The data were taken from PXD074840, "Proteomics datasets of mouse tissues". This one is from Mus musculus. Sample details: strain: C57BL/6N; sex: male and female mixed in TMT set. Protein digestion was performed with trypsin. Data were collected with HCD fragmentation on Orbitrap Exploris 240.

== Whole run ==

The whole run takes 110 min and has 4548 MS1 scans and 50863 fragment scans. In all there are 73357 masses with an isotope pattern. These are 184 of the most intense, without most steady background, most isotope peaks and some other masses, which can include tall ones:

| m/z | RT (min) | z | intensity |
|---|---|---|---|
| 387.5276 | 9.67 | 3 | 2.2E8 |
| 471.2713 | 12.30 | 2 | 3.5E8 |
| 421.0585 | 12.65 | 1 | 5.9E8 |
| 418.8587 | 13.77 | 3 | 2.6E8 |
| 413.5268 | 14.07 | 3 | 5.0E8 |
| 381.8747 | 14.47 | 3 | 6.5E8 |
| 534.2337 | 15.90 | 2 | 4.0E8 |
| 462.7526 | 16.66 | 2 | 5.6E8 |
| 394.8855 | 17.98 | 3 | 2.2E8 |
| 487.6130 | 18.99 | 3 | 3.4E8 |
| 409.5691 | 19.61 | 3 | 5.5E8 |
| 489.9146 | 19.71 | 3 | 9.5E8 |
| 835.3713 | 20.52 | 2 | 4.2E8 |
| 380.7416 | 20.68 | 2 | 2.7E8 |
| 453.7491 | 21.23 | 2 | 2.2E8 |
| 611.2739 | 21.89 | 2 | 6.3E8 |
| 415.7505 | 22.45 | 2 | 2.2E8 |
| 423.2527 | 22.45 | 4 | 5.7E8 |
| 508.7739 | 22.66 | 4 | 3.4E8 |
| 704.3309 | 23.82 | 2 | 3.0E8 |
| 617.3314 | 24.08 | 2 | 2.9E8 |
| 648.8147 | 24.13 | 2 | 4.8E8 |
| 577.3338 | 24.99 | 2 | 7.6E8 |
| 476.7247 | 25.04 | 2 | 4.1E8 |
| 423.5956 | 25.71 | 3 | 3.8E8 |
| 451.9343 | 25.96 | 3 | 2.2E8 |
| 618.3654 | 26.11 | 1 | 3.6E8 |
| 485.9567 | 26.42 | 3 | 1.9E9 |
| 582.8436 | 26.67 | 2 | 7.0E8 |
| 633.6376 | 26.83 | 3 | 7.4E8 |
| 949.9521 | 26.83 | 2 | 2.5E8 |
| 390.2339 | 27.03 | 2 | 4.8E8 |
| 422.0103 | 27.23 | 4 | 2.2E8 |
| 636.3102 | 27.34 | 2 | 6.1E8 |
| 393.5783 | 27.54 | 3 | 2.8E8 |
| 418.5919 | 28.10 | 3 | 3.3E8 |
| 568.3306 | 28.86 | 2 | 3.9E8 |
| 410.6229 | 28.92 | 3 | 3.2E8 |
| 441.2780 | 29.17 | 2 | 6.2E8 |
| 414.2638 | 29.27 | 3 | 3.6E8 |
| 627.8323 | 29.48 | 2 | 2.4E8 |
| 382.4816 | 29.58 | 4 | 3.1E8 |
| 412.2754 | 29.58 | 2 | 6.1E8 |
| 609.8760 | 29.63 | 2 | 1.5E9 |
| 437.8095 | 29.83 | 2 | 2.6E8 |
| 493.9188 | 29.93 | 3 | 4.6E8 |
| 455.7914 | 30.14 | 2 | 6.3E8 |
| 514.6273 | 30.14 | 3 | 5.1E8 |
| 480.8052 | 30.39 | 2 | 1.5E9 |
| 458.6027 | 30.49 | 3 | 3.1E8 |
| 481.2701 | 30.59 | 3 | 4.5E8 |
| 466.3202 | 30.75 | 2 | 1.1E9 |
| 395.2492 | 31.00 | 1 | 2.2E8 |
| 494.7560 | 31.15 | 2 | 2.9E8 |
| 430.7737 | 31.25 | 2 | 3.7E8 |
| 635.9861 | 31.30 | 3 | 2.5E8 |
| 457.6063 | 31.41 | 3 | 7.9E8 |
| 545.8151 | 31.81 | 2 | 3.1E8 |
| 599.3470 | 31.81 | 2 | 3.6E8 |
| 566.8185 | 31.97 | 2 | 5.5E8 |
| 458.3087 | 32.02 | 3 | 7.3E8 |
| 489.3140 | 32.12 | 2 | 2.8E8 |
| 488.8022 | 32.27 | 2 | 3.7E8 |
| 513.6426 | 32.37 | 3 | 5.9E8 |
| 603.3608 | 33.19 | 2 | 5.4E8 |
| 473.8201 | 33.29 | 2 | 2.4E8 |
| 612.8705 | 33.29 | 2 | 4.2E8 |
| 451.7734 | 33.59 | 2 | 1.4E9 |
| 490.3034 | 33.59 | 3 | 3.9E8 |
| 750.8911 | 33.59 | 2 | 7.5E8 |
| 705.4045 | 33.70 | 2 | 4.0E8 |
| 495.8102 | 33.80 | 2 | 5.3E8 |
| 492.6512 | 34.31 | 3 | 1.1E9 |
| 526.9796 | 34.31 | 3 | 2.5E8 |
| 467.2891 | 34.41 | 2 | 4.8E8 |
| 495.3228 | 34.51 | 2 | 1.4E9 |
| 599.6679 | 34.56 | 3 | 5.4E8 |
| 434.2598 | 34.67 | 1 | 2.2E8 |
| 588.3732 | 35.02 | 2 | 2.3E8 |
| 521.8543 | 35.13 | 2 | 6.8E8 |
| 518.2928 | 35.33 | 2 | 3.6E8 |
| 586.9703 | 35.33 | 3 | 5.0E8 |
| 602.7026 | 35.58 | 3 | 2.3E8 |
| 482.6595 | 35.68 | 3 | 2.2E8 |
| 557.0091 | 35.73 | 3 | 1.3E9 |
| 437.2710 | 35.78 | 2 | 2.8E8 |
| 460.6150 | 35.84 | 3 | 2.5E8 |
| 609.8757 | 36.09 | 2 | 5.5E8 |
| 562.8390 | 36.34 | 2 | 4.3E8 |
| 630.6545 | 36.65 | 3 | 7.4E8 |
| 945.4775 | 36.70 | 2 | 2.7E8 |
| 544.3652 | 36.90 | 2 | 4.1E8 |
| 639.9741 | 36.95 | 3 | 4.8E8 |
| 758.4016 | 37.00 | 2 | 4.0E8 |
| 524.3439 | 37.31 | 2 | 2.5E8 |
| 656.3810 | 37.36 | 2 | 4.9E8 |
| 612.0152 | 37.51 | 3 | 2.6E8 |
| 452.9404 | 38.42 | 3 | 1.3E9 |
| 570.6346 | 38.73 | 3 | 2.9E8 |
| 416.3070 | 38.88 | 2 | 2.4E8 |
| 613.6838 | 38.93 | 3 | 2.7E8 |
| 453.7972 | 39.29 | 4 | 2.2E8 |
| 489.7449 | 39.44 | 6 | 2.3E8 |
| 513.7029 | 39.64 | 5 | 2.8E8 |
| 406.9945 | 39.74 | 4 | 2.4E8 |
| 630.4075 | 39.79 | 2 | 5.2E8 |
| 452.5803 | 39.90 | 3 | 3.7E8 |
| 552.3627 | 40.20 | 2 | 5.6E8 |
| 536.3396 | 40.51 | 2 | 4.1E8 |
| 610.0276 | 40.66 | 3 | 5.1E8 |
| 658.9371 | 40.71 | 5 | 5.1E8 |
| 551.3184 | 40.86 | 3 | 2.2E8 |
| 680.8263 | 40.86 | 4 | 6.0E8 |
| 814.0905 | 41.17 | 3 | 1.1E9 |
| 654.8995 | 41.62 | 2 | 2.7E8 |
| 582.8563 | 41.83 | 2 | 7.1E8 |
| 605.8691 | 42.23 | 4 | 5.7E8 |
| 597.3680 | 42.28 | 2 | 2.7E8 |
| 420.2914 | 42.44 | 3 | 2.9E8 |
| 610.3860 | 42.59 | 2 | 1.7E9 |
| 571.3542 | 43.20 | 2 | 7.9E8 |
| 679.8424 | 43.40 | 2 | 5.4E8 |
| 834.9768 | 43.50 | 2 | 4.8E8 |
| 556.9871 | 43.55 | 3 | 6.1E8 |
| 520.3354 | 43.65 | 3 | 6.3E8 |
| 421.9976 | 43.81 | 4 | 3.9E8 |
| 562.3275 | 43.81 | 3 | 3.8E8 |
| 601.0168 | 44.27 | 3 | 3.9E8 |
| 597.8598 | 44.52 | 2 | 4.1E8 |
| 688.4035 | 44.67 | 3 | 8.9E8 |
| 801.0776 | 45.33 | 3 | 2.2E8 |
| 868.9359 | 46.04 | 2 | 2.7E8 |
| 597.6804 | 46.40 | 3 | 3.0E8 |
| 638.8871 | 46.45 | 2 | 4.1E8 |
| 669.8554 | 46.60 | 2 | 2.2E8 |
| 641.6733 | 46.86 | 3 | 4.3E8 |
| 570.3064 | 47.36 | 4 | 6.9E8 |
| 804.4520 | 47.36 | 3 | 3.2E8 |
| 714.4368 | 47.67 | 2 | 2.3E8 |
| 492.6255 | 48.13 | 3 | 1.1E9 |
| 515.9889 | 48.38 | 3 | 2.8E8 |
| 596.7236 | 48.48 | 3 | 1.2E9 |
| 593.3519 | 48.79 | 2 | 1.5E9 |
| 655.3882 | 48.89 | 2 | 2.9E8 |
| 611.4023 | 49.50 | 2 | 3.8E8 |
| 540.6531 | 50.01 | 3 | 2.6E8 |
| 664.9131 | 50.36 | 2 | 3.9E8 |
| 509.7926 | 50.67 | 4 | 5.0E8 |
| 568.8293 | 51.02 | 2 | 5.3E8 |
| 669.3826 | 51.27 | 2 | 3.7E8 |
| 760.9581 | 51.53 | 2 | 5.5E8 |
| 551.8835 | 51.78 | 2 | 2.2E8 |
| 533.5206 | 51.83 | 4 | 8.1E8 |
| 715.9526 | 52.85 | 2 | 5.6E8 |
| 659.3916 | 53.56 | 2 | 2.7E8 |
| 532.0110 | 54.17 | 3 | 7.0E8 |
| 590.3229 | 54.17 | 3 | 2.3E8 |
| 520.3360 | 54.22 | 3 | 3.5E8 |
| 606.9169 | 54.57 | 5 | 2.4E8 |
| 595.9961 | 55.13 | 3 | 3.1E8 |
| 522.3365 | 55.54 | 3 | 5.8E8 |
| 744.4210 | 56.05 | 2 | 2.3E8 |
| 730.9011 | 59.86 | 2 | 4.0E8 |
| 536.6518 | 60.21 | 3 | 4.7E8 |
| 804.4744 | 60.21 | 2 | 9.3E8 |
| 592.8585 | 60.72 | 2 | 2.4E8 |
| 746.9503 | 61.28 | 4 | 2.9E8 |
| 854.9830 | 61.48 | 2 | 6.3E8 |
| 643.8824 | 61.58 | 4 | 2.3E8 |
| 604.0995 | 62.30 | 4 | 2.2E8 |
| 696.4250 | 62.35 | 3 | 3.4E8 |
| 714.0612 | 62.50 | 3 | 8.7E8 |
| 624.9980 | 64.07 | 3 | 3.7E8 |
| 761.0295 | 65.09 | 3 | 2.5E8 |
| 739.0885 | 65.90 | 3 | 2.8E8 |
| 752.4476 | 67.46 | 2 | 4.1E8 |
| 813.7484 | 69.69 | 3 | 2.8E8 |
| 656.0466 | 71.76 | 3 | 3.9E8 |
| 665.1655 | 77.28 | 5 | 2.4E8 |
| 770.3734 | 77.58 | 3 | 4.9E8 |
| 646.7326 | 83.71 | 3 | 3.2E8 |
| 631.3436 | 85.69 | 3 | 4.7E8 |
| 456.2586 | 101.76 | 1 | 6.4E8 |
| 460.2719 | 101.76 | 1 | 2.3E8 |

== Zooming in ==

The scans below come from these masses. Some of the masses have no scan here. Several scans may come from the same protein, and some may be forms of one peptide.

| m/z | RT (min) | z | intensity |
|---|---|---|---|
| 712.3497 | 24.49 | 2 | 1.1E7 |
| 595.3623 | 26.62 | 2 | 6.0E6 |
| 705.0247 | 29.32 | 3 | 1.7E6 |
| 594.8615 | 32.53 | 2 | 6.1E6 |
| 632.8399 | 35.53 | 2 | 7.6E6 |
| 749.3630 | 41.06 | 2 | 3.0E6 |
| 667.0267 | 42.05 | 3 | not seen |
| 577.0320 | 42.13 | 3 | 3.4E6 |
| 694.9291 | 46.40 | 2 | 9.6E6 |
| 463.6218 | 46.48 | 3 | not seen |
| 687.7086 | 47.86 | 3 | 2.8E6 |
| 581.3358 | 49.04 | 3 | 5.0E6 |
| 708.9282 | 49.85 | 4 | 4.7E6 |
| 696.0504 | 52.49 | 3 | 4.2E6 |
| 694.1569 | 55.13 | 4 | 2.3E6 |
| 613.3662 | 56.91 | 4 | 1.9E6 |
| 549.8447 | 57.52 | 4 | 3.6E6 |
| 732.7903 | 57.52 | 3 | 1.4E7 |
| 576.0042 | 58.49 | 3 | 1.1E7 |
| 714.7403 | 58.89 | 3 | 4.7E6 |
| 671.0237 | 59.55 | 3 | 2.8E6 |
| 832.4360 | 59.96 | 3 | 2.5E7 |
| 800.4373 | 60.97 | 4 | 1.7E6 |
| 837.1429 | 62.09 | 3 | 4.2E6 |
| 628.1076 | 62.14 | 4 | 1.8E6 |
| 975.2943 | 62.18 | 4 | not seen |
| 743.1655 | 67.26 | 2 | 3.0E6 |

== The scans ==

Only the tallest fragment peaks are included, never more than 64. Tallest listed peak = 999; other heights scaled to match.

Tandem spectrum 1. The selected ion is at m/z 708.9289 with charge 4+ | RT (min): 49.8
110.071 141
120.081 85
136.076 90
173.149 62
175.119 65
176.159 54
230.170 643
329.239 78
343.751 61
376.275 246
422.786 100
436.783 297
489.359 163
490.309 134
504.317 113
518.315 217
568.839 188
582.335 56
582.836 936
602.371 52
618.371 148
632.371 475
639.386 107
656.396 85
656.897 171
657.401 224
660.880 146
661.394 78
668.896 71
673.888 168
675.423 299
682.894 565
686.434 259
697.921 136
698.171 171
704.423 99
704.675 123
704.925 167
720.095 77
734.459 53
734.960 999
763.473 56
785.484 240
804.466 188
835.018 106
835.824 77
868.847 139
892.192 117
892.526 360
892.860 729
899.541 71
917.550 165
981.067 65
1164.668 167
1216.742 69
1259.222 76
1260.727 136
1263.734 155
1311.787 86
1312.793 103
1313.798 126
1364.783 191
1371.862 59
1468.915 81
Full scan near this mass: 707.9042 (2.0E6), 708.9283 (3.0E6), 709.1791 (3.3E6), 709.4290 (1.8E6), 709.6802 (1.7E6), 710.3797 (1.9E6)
Peptide: [TMT6plex]-VK[TMT6plex]GEYEVTPPK[TMT6plex]LEGELK[TMT6plex] [confident, 99%]
Fragment matches: 136.076 imm Y; 230.170 tag ion; 329.239 b1; 343.751 b2^2; 376.275 y1; 436.783 b4^2; 489.359 y2; 490.309 y9^3; 518.315 b5^2; 582.836 b6^2; 632.371 b7^2; 639.386 b11^3; 673.888 b8-H2O^2; 675.423 y4; 682.894 b8^2; 686.434 y8^2; 704.423 parent-H2O^4; 704.675 parent-NH3^4; 704.925 parent-NH3^4 isotope; 720.095 b13^3; 734.960 y9^2; 785.484 y10^2; 804.466 y5; 835.018 y11^2; 899.541 y12^2; 917.550 y6; 981.067 y13^2; 1164.668 b6; 1263.734 b7; 1364.783 b8; 1371.862 y8; 1468.915 y9

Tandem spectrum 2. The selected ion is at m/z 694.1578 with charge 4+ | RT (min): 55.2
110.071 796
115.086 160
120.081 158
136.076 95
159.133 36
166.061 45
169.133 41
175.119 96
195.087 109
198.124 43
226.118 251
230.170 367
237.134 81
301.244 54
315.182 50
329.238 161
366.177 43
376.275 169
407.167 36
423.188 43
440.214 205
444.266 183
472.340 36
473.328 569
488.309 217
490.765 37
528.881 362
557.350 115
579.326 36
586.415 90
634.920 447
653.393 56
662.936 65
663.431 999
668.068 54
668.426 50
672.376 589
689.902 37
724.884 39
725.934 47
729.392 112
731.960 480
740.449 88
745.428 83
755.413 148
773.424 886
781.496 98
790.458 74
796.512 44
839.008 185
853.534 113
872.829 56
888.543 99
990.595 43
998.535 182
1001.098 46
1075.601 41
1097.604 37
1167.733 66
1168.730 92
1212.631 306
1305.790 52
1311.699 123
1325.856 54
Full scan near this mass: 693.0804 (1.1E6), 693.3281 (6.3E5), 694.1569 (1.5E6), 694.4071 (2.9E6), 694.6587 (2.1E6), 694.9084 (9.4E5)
Peptide: [TMT6plex]-VDIDTPQVDVHGPDLK[TMT6plex]IPK[TMT6plex] [confident, 99%]
Fragment matches: 110.071 imm H; 195.087 int(HG); 198.124 int(PQ-CO); 226.118 int(PQ); 230.170 tag ion; 237.134 int(VH); 301.244 a1; 329.238 b1; 376.275 y1; 407.167 int(HGPD); 440.214 int(PQVD); 444.266 b2; 472.340 y4^2; 473.328 y2; 488.309 y9^3; 528.881 y5^2; 557.350 b3; 586.415 y3; 634.920 y7^2; 663.431 y8^2; 672.376 b4; 689.902 parent-NH3^4; 724.884 b11^2; 731.960 y9^2; 745.428 a5; 755.413 b5-H2O; 773.424 b5; 781.496 y10^2; 796.512 int(PDLK[TMT6plex]I); 839.008 y11^2; 888.543 y12^2; 998.535 b7; 1001.098 y14^2; 1097.604 b8; 1212.631 b9; 1311.699 b10; 1325.856 y8

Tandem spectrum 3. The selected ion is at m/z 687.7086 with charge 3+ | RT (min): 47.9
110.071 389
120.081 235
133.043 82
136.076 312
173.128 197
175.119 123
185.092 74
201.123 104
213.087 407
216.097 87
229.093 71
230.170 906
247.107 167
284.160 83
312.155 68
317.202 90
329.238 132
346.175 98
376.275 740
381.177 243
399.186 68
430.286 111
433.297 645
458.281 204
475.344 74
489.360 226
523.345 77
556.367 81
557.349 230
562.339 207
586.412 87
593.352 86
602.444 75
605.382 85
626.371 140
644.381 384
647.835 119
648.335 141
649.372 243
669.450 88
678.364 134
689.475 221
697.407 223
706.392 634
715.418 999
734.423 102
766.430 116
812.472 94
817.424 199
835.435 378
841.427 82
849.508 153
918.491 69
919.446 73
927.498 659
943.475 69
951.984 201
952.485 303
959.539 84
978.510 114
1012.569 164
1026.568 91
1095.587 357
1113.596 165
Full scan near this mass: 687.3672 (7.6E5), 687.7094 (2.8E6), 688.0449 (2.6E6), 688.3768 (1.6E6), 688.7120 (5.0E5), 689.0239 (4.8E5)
Peptide: [TMT6plex]-VEVSAPDVSIEGSEGK[TMT6plex] [confident, 99%]
Fragment matches: 173.128 int(SI-CO); 185.092 int(PD-CO); 201.123 int(SI); 213.087 int(PD); 230.170 tag ion; 312.155 int(PDV); 329.238 b1; 376.275 y1; 399.186 int(PDVS); 430.286 a2; 433.297 y2; 458.281 b2; 557.349 b3; 562.339 y3; 626.371 b4-H2O; 644.381 b4; 649.372 y4; 697.407 b5-H2O; 706.392 y5; 715.418 b5; 812.472 b6; 817.424 y6-H2O; 835.435 y6; 927.498 b7; 1026.568 b8; 1095.587 b9-H2O; 1113.596 b9

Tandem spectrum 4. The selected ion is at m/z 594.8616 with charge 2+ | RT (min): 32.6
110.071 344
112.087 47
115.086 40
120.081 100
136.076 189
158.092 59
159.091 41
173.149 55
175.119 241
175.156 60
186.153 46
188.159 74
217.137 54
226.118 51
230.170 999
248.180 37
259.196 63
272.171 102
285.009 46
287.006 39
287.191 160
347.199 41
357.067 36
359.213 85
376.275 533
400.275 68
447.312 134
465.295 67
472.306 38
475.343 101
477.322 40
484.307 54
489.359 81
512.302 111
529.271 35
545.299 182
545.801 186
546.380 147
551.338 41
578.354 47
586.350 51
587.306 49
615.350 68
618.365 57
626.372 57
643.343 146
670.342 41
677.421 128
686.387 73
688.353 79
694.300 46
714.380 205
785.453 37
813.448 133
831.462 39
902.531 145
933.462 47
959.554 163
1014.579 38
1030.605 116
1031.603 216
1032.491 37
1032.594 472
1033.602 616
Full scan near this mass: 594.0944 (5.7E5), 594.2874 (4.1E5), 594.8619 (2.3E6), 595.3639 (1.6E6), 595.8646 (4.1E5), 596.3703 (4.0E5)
Peptide: [TMT6plex]-GPQMAVK[TMT6plex] [confident, 99%]
Fragment matches: 230.170 tag ion; 259.196 a1; 287.191 b1; 376.275 y1; 475.343 y2; 484.307 a3; 512.302 b3; 546.380 y3; 586.350 parent-NH3^2; 615.350 a4; 643.343 b4; 677.421 y4; 686.387 a5; 714.380 b5; 785.453 a6; 813.448 b6; 902.531 y6

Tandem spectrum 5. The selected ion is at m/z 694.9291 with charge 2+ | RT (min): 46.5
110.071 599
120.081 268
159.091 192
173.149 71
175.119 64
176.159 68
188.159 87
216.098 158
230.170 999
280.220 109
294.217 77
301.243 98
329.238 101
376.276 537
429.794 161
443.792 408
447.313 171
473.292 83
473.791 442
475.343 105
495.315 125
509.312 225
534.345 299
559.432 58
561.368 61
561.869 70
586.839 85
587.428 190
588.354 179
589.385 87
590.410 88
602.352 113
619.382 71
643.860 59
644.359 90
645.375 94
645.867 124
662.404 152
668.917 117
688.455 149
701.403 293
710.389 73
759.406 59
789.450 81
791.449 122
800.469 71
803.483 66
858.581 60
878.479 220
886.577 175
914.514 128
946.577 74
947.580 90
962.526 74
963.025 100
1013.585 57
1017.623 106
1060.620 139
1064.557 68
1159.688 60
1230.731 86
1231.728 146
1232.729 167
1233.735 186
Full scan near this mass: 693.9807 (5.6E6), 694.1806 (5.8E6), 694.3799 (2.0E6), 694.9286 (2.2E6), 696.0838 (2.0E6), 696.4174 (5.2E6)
Peptide: [TMT6plex]-VGSLDVNVK[TMT6plex] [confident, 99%]
Fragment matches: 230.170 tag ion; 301.243 a1; 329.238 b1; 376.276 y1; 473.292 b3; 475.343 y2; 589.385 y3; 688.455 y4; 701.403 b5; 800.469 b6; 803.483 y5; 914.514 b7; 1013.585 b8; 1060.620 y8

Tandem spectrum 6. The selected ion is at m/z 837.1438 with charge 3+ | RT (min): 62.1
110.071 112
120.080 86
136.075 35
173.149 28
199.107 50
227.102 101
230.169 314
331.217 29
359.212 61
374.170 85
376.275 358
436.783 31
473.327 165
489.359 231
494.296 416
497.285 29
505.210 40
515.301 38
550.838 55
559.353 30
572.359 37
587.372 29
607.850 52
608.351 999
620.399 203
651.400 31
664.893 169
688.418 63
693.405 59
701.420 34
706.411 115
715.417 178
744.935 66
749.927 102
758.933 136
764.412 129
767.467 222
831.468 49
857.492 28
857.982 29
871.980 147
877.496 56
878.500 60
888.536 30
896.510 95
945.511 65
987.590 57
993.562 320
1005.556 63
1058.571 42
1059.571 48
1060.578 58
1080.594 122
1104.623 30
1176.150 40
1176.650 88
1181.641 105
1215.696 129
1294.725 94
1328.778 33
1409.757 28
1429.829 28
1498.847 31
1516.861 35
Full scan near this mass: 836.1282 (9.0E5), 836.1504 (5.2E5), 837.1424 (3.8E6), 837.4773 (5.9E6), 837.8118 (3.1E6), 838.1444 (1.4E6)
Peptide: [TMT6plex]-EGVK[TMT6plex]DIDITSPEFMIK[TMT6plex] [confident, 99%]
Fragment matches: 120.080 imm F; 199.107 int(PE-CO); 227.102 int(PE); 230.169 tag ion; 331.217 a1; 359.212 b1; 374.170 int(PEF); 376.275 y1; 436.783 b4^2; 489.359 y2; 494.296 b5^2; 497.285 y6^2; 505.210 int(PEFM); 515.301 b3; 550.838 b6^2; 572.359 int(VK[TMT6plex]D); 608.351 b7^2; 620.399 y3; 664.893 b8^2; 706.411 b9-H2O^2; 715.417 b9^2; 749.927 b10-H2O^2; 758.933 b10^2; 767.467 y4; 831.468 parent-NH3^3; 871.980 b12^2; 878.500 y5-H2O; 896.510 y5; 945.511 b13^2; 987.590 b5; 993.562 y6; 1058.571 b15-H2O^2; 1080.594 y7; 1181.641 y8; 1215.696 b7; 1294.725 y9; 1328.778 b8; 1409.757 y10; 1429.829 b9; 1498.847 b10-H2O; 1516.861 b10

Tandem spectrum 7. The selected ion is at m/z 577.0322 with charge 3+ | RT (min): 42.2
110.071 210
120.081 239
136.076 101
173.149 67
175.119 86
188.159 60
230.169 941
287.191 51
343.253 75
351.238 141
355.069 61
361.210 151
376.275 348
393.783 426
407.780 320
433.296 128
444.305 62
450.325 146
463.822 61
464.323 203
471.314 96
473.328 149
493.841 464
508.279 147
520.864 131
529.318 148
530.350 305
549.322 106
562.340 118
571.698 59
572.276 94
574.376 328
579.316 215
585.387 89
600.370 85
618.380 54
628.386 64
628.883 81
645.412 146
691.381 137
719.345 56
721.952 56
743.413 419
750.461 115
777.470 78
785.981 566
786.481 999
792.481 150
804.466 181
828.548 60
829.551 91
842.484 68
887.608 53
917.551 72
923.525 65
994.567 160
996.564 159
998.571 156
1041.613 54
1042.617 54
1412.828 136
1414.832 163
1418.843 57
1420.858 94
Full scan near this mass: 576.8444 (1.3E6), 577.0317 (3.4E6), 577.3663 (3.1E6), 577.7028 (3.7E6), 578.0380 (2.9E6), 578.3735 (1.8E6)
Peptide: [TMT6plex]-GLEVDVK[TMT6plex]GPK[TMT6plex] [confident, 99%]
Fragment matches: 230.169 tag ion; 287.191 b1; 376.275 y1; 444.305 y4^2; 473.328 y2; 493.841 y5^2; 529.318 b3; 530.350 y3; 600.370 b7^2; 628.386 b4; 628.883 b8^2; 721.952 y9^2; 743.413 b5; 842.484 b6; 887.608 y4

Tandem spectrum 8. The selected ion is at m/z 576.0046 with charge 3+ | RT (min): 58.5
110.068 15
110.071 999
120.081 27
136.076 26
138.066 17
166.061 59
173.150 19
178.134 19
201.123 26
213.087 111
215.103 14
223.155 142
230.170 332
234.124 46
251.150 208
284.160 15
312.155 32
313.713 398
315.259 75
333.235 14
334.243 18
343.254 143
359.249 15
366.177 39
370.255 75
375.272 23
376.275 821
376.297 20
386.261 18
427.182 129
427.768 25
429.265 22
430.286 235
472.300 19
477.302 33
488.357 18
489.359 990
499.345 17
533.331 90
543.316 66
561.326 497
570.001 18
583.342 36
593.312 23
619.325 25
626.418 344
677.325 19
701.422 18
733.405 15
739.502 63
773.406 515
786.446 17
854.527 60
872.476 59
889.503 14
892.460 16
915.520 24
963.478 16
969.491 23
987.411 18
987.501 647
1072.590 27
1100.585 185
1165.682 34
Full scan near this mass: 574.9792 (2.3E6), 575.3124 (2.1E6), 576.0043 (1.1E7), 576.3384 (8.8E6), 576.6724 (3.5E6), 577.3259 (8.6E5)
Peptide: [TMT6plex]-ISMPDVDLHIK[TMT6plex] [possible, 50%]; or [TMT6plex]-ISMPDVDLHLK[TMT6plex] [possible, 50%]
These differ only by I and L, which have the same mass.
Fragment matches (best match): 110.071 imm H; 213.087 int(PD); 215.103 int(DV); 223.155 int(LH-CO); 230.170 tag ion; 251.150 int(LH); 312.155 int(PDV); 313.713 y3^2; 315.259 a1; 343.254 b1; 359.249 y1-NH3; 366.177 int(DLH); 370.255 y4^2; 376.275 y1; 427.182 int(PDVD); 427.768 y5^2; 430.286 b2; 477.302 y6^2; 489.359 y2; 533.331 a3; 543.316 b3-H2O; 561.326 b3; 570.001 parent-H2O^3; 583.342 y8^2; 619.325 b9^2; 626.418 y3; 677.325 int(PDVDLH); 739.502 y4; 773.406 b5; 854.527 y5; 872.476 b6; 969.491 b7-H2O; 987.501 b7; 1072.590 a8; 1100.585 b8; 1165.682 y8

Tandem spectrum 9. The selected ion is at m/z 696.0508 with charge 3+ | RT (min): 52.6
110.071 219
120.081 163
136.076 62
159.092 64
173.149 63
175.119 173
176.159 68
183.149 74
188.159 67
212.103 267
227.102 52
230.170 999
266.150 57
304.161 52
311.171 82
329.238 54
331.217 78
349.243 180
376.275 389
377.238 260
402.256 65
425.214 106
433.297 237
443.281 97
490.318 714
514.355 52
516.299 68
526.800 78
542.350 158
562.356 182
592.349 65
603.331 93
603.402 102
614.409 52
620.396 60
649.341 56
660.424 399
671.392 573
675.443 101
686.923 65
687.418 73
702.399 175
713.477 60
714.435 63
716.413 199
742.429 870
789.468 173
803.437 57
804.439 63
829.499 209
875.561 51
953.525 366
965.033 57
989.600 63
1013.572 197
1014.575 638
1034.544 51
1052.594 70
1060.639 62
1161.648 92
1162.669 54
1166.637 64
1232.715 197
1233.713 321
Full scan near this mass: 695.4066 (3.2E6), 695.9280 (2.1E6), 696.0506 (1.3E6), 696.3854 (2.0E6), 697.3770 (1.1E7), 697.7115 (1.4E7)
Peptide: [TMT6plex]-VNVEAPNVNMEGLGGK[TMT6plex] [confident, 99%]
Fragment matches: 230.170 tag ion; 311.171 int(PNV); 329.238 b1; 376.275 y1; 425.214 int(PNVN); 433.297 y2; 443.281 b2; 490.318 y3; 514.355 a3; 542.350 b3; 603.402 y4; 660.424 y5; 671.392 b4; 714.435 a5; 742.429 b5; 789.468 y6; 953.525 b7; 1034.544 y8; 1052.594 b8; 1166.637 b9

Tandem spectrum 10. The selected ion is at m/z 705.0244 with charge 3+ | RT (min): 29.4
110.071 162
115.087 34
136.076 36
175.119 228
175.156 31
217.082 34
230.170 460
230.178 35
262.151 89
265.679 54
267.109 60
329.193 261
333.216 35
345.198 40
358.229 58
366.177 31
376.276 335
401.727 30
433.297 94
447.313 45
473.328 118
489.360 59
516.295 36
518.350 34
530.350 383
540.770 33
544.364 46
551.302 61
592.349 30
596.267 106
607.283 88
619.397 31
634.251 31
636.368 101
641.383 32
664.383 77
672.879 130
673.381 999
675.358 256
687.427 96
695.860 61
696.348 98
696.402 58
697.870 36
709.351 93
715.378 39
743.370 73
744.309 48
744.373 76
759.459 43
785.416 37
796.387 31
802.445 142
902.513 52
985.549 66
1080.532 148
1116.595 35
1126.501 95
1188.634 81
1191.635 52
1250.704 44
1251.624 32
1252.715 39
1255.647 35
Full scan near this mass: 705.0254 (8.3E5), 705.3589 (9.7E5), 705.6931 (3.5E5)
Peptide: HEVTEISNTDVETQPGK[TMT6plex] [confident, 99%]
Fragment matches: 110.071 imm H; 230.170 tag ion; 265.679 y3^2; 267.109 b2; 366.177 b3; 376.276 y1; 433.297 y2; 530.350 y3; 596.267 b5; 641.383 y4-NH3; 709.351 b6; 759.459 y5; 796.387 b7; 1126.501 b10

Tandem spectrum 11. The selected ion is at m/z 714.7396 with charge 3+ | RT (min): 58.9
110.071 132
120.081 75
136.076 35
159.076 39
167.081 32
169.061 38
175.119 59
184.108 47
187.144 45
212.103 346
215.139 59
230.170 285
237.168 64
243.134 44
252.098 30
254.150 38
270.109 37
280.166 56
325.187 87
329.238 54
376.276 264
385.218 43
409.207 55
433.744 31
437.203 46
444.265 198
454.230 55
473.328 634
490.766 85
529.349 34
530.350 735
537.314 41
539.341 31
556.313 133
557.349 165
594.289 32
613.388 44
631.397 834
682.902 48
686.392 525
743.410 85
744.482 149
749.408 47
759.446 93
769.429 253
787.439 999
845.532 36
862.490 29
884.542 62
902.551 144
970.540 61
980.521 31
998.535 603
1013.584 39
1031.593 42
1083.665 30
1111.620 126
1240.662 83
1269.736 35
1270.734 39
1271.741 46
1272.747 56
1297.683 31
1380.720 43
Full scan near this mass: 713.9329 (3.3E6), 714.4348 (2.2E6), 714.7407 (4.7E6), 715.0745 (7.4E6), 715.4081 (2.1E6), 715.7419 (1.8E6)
Peptide: [TMT6plex]-VDIETPNLEGTLTGPK[TMT6plex] [confident, 99%]
Fragment matches: 159.076 int(GT); 184.108 int(PN-CO); 187.144 int(TL-CO); 212.103 int(PN); 215.139 int(TL); 230.170 tag ion; 237.168 y2^2; 243.134 int(IE); 325.187 int(PNL); 329.238 b1; 376.276 y1; 444.265 b2; 454.230 int(PNLE); 473.328 y2; 529.349 a3; 530.350 y3; 539.341 b3-H2O; 557.349 b3; 613.388 y4-H2O; 631.397 y4; 686.392 b4; 744.482 y5; 759.446 a5; 769.429 b5-H2O; 787.439 b5; 845.532 y6; 884.542 y7-H2O; 902.551 y7; 970.540 a7; 980.521 b7-H2O; 998.535 b7; 1013.584 y8-H2O; 1031.593 y8; 1111.620 b8; 1240.662 b9; 1297.683 b10; 1380.720 b11-H2O

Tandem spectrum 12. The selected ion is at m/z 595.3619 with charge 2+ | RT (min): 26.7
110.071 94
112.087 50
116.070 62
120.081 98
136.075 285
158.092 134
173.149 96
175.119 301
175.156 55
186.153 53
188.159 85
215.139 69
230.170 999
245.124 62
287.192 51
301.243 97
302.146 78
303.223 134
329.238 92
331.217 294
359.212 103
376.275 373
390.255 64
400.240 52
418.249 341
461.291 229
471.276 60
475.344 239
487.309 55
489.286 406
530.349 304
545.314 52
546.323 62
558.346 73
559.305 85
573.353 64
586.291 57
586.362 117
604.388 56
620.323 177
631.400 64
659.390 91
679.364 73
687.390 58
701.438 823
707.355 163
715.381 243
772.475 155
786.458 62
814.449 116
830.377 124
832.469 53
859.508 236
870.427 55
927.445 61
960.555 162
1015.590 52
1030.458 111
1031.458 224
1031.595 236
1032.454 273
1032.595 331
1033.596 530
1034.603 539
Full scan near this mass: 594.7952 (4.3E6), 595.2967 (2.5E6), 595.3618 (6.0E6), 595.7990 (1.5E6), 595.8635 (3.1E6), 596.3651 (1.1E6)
Peptide: [TMT6plex]-TSAPEVK[TMT6plex] [confident, 99%]
Fragment matches: 230.170 tag ion; 303.223 a1; 331.217 b1; 376.275 y1; 390.255 a2; 400.240 b2-H2O; 418.249 b2; 461.291 a3; 471.276 b3-H2O; 475.344 y2; 489.286 b3; 586.362 parent-H2O^2; 604.388 y3; 687.390 a5; 701.438 y4; 715.381 b5; 772.475 y5; 786.458 a6; 814.449 b6; 859.508 y6

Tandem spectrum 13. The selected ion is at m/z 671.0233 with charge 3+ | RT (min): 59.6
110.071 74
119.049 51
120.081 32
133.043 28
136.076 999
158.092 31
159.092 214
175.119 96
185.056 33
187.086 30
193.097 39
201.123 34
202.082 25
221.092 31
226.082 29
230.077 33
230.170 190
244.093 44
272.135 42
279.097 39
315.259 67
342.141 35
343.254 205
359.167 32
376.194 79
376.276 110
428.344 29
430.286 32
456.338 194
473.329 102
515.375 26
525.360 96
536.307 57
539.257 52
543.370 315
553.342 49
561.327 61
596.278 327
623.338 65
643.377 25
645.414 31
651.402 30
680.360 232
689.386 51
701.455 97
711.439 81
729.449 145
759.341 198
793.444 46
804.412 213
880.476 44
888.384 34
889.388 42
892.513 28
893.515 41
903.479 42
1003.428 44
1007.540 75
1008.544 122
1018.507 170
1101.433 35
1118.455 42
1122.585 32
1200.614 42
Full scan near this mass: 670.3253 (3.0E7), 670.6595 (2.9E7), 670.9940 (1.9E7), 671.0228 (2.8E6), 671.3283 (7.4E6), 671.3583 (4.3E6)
Peptide: [TMT6plex]-ISMQDVDLSLGSC[Carbamidomethyl]K[TMT6plex] [confident, 99%]
Fragment matches: 133.043 imm C(cam); 230.170 tag ion; 315.259 a1; 343.254 b1; 376.276 y1; 430.286 b2; 536.307 y2; 561.327 b3; 623.338 y3; 680.360 y4; 689.386 b4; 793.444 y5; 804.412 b5; 880.476 y6; 903.479 b6; 1018.507 b7; 1200.614 b9-H2O
Further peaks fit a co-eluting peptide: [TMT6plex]-LISWYDNEYGYSNR, charge 3, m/z 670.32; its peaks: 175.119 y1; 376.194 y3; 456.338 b2; 539.257 y4; 543.370 b3; 596.278 y5; 729.449 b4; 759.341 y6; 888.384 y7; 892.513 b5; 1007.540 b6

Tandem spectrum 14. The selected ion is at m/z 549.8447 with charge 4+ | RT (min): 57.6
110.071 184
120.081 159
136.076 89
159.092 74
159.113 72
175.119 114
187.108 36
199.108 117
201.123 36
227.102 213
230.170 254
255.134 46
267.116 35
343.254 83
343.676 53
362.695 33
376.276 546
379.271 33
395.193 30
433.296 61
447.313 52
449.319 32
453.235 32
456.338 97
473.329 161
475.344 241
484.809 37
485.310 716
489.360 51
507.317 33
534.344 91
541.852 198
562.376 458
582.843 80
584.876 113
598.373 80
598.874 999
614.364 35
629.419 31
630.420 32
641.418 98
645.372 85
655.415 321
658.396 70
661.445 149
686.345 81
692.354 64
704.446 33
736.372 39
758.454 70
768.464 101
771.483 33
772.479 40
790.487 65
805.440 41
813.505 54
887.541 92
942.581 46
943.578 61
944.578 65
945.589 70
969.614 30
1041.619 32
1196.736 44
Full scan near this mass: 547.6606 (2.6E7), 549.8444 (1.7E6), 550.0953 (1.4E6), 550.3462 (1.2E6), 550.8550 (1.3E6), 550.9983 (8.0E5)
Peptide: [TMT6plex]-LK[TMT6plex]GPDINLPEVSVK[TMT6plex] [confident, 99%]
Fragment matches: 159.113 int(VS-CO); 187.108 int(VS); 199.108 int(PE-CO); 227.102 int(PE); 230.170 tag ion; 343.254 b1; 376.276 y1; 379.271 b3^2; 475.344 y2; 485.310 b5^2; 541.852 b6^2; 562.376 y3; 598.874 b7^2; 655.415 b8^2; 661.445 y4; 768.464 b10^2; 772.479 y5-H2O; 790.487 y5; 887.541 y6; 969.614 b5; 1196.736 b7

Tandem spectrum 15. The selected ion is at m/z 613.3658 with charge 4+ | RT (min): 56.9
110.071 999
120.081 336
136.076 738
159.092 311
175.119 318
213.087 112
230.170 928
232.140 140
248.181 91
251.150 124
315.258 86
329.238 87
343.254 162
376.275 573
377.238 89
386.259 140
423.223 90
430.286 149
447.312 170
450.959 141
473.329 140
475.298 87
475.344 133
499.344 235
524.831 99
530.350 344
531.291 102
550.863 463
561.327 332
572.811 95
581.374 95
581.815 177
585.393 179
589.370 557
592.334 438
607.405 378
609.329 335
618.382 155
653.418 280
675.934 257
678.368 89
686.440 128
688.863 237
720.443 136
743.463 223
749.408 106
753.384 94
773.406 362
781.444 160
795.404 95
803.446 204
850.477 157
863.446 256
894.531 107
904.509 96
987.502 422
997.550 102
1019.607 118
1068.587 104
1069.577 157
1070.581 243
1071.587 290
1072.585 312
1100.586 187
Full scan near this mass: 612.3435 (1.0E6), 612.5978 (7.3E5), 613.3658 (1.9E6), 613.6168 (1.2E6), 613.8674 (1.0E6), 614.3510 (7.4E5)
Peptide: [TMT6plex]-ISMPDVDLHLK[TMT6plex]GPNVK[TMT6plex] [confident, 99%]
Fragment matches: 110.071 imm H; 230.170 tag ion; 315.258 a1; 343.254 b1; 376.275 y1; 430.286 b2; 450.959 y8^3; 475.344 y2; 550.863 y6^2; 561.327 b3; 607.405 y7^2; 675.934 y8^2; 686.440 y4; 743.463 y5; 773.406 b5; 987.502 b7; 1072.585 a8; 1100.586 b8

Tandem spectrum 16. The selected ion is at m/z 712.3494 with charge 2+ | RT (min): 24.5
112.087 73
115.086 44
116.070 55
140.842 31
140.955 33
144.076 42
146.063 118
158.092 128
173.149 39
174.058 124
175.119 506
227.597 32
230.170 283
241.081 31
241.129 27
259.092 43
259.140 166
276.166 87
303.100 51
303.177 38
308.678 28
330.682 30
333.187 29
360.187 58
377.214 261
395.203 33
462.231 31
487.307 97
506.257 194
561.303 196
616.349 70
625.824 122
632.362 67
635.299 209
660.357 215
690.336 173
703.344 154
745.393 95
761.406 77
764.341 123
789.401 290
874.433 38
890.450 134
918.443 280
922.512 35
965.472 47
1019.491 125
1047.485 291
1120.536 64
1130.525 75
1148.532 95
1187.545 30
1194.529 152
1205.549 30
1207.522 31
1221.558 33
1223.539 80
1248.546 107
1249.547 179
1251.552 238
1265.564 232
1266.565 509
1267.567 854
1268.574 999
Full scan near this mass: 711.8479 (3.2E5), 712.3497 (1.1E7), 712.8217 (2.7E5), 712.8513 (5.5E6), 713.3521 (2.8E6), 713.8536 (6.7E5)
Peptide: [Acetyl]-MEK[TMT6plex]EEETTR [confident, 99%]
Fragment matches: 112.087 imm R-NH3; 146.063 a1; 158.092 y1-NH3; 174.058 b1; 175.119 y1; 230.170 tag ion; 241.081 int(EE-H2O); 259.092 int(EE); 259.140 y2-NH3; 276.166 y2; 303.100 b2; 360.187 y3-NH3; 377.214 y3; 395.203 b4^2; 487.307 int(EK[TMT6plex]); 506.257 y4; 561.303 y7^2; 616.349 int(EK[TMT6plex]E); 625.824 y8^2; 632.362 a3; 635.299 y5; 660.357 b3; 703.344 parent-H2O^2; 745.393 int(EK[TMT6plex]EE); 761.406 a4; 764.341 y6; 789.401 b4; 890.450 a5; 918.443 b5; 1019.491 a6; 1047.485 b6; 1120.536 a7; 1130.525 b7-H2O; 1148.532 b7

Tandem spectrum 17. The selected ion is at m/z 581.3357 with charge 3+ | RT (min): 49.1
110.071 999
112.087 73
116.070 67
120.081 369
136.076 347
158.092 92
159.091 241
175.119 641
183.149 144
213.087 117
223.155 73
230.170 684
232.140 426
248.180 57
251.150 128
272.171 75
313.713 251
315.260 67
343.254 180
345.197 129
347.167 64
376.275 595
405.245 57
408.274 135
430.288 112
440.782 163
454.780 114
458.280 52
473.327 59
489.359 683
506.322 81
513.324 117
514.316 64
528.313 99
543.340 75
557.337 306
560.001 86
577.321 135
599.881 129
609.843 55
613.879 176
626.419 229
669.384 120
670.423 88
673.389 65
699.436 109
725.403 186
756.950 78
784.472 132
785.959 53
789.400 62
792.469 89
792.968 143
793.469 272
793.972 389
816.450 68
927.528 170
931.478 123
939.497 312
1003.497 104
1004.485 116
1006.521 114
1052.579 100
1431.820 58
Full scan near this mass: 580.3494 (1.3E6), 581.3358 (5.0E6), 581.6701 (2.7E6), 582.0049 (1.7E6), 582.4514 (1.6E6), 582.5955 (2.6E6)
Peptide: [TMT6plex]-ISM[Oxidation]PDVDLHIK[TMT6plex] [possible, 50%]; or [TMT6plex]-ISM[Oxidation]PDVDLHLK[TMT6plex] [possible, 50%]
These differ only by I and L, which have the same mass.
Fragment matches (best match): 110.071 imm H; 230.170 tag ion; 313.713 y3^2; 315.260 a1; 343.254 b1; 376.275 y1; 430.288 b2; 489.359 y2; 513.324 b3-CH4SO; 560.001 parent-CH4SO^3; 577.321 b3; 626.419 y3; 725.403 b5-CH4SO; 789.400 b5; 939.497 b7-CH4SO; 1003.497 b7; 1052.579 b8-CH4SO

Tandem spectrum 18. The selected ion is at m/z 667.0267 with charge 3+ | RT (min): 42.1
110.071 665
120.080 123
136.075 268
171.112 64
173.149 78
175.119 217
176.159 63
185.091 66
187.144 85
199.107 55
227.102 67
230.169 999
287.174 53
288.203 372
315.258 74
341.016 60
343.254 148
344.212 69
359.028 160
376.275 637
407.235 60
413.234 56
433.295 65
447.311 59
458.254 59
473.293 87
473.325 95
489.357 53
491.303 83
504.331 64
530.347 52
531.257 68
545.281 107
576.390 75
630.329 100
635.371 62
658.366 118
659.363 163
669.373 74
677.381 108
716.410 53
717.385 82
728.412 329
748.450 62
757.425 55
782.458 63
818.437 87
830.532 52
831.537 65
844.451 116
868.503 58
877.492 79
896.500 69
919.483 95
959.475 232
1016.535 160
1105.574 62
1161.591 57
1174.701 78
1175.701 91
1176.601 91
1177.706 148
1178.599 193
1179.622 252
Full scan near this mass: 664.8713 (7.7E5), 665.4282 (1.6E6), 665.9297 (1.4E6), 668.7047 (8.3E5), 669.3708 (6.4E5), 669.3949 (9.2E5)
Peptide: [TMT6plex]-LPSGSGPASPTTGSAVDIR [confident, 99%]
Fragment matches: 175.119 y1; 230.169 tag ion; 287.174 y5^2; 288.203 y2; 315.258 a1; 343.254 b1; 717.385 y7; 728.412 b6; 818.437 y8; 868.503 a8; 896.500 b8; 919.483 y9; 1016.535 y10

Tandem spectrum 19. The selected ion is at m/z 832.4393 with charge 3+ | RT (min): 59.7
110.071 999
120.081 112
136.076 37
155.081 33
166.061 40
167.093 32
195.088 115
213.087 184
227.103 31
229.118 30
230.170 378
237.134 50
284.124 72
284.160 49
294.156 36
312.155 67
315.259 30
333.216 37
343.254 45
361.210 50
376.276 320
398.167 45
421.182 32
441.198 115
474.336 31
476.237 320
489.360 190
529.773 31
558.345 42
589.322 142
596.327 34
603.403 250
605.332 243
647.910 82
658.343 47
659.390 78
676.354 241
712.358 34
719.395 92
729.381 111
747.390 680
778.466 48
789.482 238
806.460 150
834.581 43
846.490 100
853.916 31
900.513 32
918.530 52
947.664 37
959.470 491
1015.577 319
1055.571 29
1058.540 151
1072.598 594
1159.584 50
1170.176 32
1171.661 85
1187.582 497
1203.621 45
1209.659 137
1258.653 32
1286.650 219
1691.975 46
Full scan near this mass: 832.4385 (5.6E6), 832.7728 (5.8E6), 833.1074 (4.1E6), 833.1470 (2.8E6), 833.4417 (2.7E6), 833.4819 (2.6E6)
Peptide: [TMT6plex]-MDISAPDVEVHGPEWNLK[TMT6plex] [confident, 99%]
Fragment matches: 110.071 imm H; 155.081 int(GP); 167.093 int(HG-CO); 195.088 int(HG); 213.087 int(PD); 227.103 int(PE); 229.118 int(DI); 230.170 tag ion; 237.134 int(VH); 284.124 int(APD); 294.156 int(VHG); 312.155 int(PDV); 333.216 a1; 361.210 b1; 376.276 y1; 421.182 int(HGPE); 441.198 int(PDVE); 476.237 b2; 489.360 y2; 589.322 b3; 596.327 y8-H2O^2; 603.403 y3; 605.332 y8^2; 658.343 b4-H2O; 676.354 b4; 712.358 b11^2; 719.395 y10^2; 729.381 b5-H2O; 747.390 b5; 789.482 y4; 853.916 b14^2; 900.513 y5-H2O; 918.530 y5; 959.470 b7; 1015.577 y6; 1055.571 y7-NH3; 1058.540 b8; 1072.598 y7; 1159.584 a9; 1187.582 b9; 1209.659 y8; 1258.653 a10; 1286.650 b10

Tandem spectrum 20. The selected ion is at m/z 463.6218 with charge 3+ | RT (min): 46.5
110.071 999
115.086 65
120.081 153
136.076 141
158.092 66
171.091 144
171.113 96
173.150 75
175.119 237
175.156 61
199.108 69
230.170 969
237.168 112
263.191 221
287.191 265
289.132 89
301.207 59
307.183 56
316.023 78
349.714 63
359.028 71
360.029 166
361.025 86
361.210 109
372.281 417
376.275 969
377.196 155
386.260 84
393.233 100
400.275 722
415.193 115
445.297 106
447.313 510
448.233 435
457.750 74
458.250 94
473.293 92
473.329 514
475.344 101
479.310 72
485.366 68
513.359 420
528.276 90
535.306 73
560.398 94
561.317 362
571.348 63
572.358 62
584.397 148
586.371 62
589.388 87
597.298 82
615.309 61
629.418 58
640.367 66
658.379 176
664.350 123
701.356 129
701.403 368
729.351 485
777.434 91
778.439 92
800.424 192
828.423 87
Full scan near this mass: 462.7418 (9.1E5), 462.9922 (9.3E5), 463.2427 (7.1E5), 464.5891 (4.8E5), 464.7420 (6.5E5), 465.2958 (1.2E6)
The same neutral mass as scan 5, at another charge and at about the same time. The peaks in common include that scan's b3, b5, y1, y2 and y3.
Peptide: [TMT6plex]-VGSLDVNVK[TMT6plex] [confident, 98%]
Fragment matches: 230.170 tag ion; 376.275 y1; 386.260 b2; 445.297 a3; 473.293 b3; 475.344 y2; 572.358 y3-NH3; 586.371 b4; 589.388 y3; 701.403 b5

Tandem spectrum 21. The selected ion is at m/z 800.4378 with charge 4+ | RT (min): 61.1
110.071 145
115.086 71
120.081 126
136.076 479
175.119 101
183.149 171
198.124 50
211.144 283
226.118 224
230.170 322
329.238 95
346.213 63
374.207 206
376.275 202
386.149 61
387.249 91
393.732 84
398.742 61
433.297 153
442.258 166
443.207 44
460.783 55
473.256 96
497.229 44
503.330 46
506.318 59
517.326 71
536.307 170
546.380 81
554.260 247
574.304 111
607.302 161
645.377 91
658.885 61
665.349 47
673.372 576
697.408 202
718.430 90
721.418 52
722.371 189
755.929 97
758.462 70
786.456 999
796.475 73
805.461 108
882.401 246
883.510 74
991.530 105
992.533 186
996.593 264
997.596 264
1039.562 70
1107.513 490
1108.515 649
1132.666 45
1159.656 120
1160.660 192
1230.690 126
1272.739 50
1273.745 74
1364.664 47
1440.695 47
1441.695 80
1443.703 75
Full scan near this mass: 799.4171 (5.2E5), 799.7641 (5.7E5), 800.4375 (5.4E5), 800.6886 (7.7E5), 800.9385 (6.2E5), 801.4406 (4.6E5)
Peptide: [TMT6plex]-VPGVDVSSSLGAGSVEVQAPSLQSGDIGK[TMT6plex] [probable, 90%]
Fragment matches: 230.170 tag ion; 329.238 b1; 376.275 y1; 433.297 y2; 546.380 y3; 697.408 b5; 718.430 y5; 755.929 y13-H2O^2; 796.475 b6; 805.461 y6; 883.510 b7; 1039.562 b9-H2O; 1230.690 y10

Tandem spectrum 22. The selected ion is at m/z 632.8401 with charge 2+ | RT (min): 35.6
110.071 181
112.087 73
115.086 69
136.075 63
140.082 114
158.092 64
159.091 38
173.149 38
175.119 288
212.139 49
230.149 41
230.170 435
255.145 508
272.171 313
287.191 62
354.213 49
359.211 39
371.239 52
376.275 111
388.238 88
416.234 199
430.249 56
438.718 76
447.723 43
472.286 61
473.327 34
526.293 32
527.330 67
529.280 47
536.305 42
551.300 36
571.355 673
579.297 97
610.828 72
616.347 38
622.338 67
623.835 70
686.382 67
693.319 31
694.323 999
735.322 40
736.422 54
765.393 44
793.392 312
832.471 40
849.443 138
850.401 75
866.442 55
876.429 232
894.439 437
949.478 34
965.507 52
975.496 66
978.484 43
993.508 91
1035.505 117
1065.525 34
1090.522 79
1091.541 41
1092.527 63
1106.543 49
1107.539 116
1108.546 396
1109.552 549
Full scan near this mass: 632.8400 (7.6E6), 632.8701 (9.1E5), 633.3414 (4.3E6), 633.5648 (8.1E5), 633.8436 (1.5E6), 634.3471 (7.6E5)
Peptide: [TMT6plex]-GEYDVTVPR [confident, 99%]
Fragment matches: 112.087 imm R-NH3; 136.075 imm Y; 158.092 y1-NH3; 175.119 y1; 230.170 tag ion; 255.145 y2-NH3; 272.171 y2; 287.191 b1; 354.213 y3-NH3; 371.239 y3; 388.238 a2; 416.234 b2; 472.286 y4; 551.300 a3; 571.355 y5; 579.297 b3; 623.835 parent-H2O^2; 686.382 y6; 694.323 b4; 765.393 a5; 793.392 b5; 849.443 y7; 866.442 a6; 876.429 b6-H2O; 894.439 b6; 965.507 a7; 975.496 b7-H2O; 978.484 y8; 993.508 b7

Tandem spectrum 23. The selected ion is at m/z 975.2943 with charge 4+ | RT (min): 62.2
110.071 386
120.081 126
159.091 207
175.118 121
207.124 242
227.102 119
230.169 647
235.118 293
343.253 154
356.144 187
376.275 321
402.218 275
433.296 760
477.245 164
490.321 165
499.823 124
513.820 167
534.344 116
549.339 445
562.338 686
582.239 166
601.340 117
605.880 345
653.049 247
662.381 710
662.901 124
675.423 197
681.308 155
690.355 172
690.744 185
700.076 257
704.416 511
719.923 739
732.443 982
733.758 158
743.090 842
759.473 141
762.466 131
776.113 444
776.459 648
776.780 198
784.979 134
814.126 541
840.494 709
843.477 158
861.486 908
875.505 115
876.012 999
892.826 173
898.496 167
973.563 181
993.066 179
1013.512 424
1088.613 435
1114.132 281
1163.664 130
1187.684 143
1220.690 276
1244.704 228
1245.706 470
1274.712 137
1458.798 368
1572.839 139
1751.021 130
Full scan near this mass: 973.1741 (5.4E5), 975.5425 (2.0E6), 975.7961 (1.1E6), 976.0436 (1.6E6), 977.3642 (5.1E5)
Peptide: [TMT6plex]-GDK[TMT6plex]PGLAIGGNIQAPHLEVNPSSVNIEGLEGK[TMT6plex] [confident, 99%]
Fragment matches: 110.071 imm H; 207.124 int(PH-CO); 230.169 tag ion; 235.118 int(PH); 376.275 y1; 402.218 b2; 433.296 y2; 477.245 int(PHLE); 513.820 b6^2; 549.339 b7^2; 562.338 y3; 605.880 b8^2; 662.381 b16^3; 662.901 b10^2; 675.423 y4; 690.355 int(PHLEVN); 700.076 b17^3; 719.923 b11^2; 732.443 y5; 743.090 b18^3; 759.473 b3; 776.113 b19^3; 776.459 b12^2; 814.126 b20^3; 840.494 b13^2; 843.477 y6-H2O; 861.486 y6; 876.012 b14^2; 993.066 b16^2; 1088.613 y8; 1114.132 b18^2; 1163.664 b19^2; 1187.684 y9; 1220.690 b20^2; 1274.712 y10; 1458.798 y12; 1572.839 y13; 1751.021 b14

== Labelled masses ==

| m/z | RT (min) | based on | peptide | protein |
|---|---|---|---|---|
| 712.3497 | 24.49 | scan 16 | [Acetyl]-MEK[TMT6plex]EEETTR | Ahnak |
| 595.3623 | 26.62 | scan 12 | [TMT6plex]-TSAPEVK[TMT6plex] | Ahnak |
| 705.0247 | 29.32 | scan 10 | HEVTEISNTDVETQPGK[TMT6plex] | Ahnak |
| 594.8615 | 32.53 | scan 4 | [TMT6plex]-GPQMAVK[TMT6plex] | Ahnak |
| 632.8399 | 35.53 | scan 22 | [TMT6plex]-GEYDVTVPR | Ahnak |
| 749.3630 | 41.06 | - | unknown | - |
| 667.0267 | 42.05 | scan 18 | [TMT6plex]-LPSGSGPASPTTGSAVDIR | Ahnak |
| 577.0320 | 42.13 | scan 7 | [TMT6plex]-GLEVDVK[TMT6plex]GPK[TMT6plex] | Ahnak |
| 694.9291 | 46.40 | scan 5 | [TMT6plex]-VGSLDVNVK[TMT6plex] | Ahnak |
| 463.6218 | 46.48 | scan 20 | [TMT6plex]-VGSLDVNVK[TMT6plex] | Ahnak |
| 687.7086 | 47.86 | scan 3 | [TMT6plex]-VEVSAPDVSIEGSEGK[TMT6plex] | Ahnak |
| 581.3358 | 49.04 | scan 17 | [TMT6plex]-ISM[Oxidation]PDVDLHIK[TMT6plex] (I or L uncertain) | Ahnak |
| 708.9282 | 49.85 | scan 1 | [TMT6plex]-VK[TMT6plex]GEYEVTPPK[TMT6plex]LEGELK[TMT6plex] | Ahnak |
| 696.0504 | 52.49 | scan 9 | [TMT6plex]-VNVEAPNVNMEGLGGK[TMT6plex] | Ahnak |
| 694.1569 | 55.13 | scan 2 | [TMT6plex]-VDIDTPQVDVHGPDLK[TMT6plex]IPK[TMT6plex] | Ahnak |
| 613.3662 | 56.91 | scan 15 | [TMT6plex]-ISMPDVDLHLK[TMT6plex]GPNVK[TMT6plex] | Ahnak |
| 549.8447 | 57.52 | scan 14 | [TMT6plex]-LK[TMT6plex]GPDINLPEVSVK[TMT6plex] | Ahnak |
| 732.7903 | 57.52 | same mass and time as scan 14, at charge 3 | [TMT6plex]-LK[TMT6plex]GPDINLPEVSVK[TMT6plex] | Ahnak |
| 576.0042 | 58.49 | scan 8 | [TMT6plex]-ISMPDVDLHIK[TMT6plex] (I or L uncertain) | Ahnak |
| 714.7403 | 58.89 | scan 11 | [TMT6plex]-VDIETPNLEGTLTGPK[TMT6plex] | Ahnak |
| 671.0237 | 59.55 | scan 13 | [TMT6plex]-ISMQDVDLSLGSC[Carbamidomethyl]K[TMT6plex] | Ahnak |
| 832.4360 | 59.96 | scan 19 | [TMT6plex]-MDISAPDVEVHGPEWNLK[TMT6plex] | Ahnak |
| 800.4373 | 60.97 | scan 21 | [TMT6plex]-VPGVDVSSSLGAGSVEVQAPSLQSGDIGK[TMT6plex] | Ahnak |
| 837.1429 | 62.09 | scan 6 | [TMT6plex]-EGVK[TMT6plex]DIDITSPEFMIK[TMT6plex] | Ahnak |
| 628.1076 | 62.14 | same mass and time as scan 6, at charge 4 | [TMT6plex]-EGVK[TMT6plex]DIDITSPEFMIK[TMT6plex] | Ahnak |
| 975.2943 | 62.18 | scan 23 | [TMT6plex]-GDK[TMT6plex]PGLAIGGNIQAPHLEVNPSSVNIEGLEGK[TMT6plex] | Ahnak |
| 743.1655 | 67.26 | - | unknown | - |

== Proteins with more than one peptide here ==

- Scans 1, 2, 3, 4, 5, 6, 7, 8, 9, 10, 11, 12, 13, 14, 15, 16, 17, 18, 19, 20, 21, 22 and 23: 21 peptides of AHNAK nucleoprotein (Ahnak, E9Q616). These scans cover residues 1-9, 169-184, 188-204, 209-227, 255-263, 277-305, 344-375, 506-519, 526-532, 537-543, 547-562, 606-633, 665-694, 698-708, 712-728, 732-750, 784-799 and 817-841 of its 5656 residues.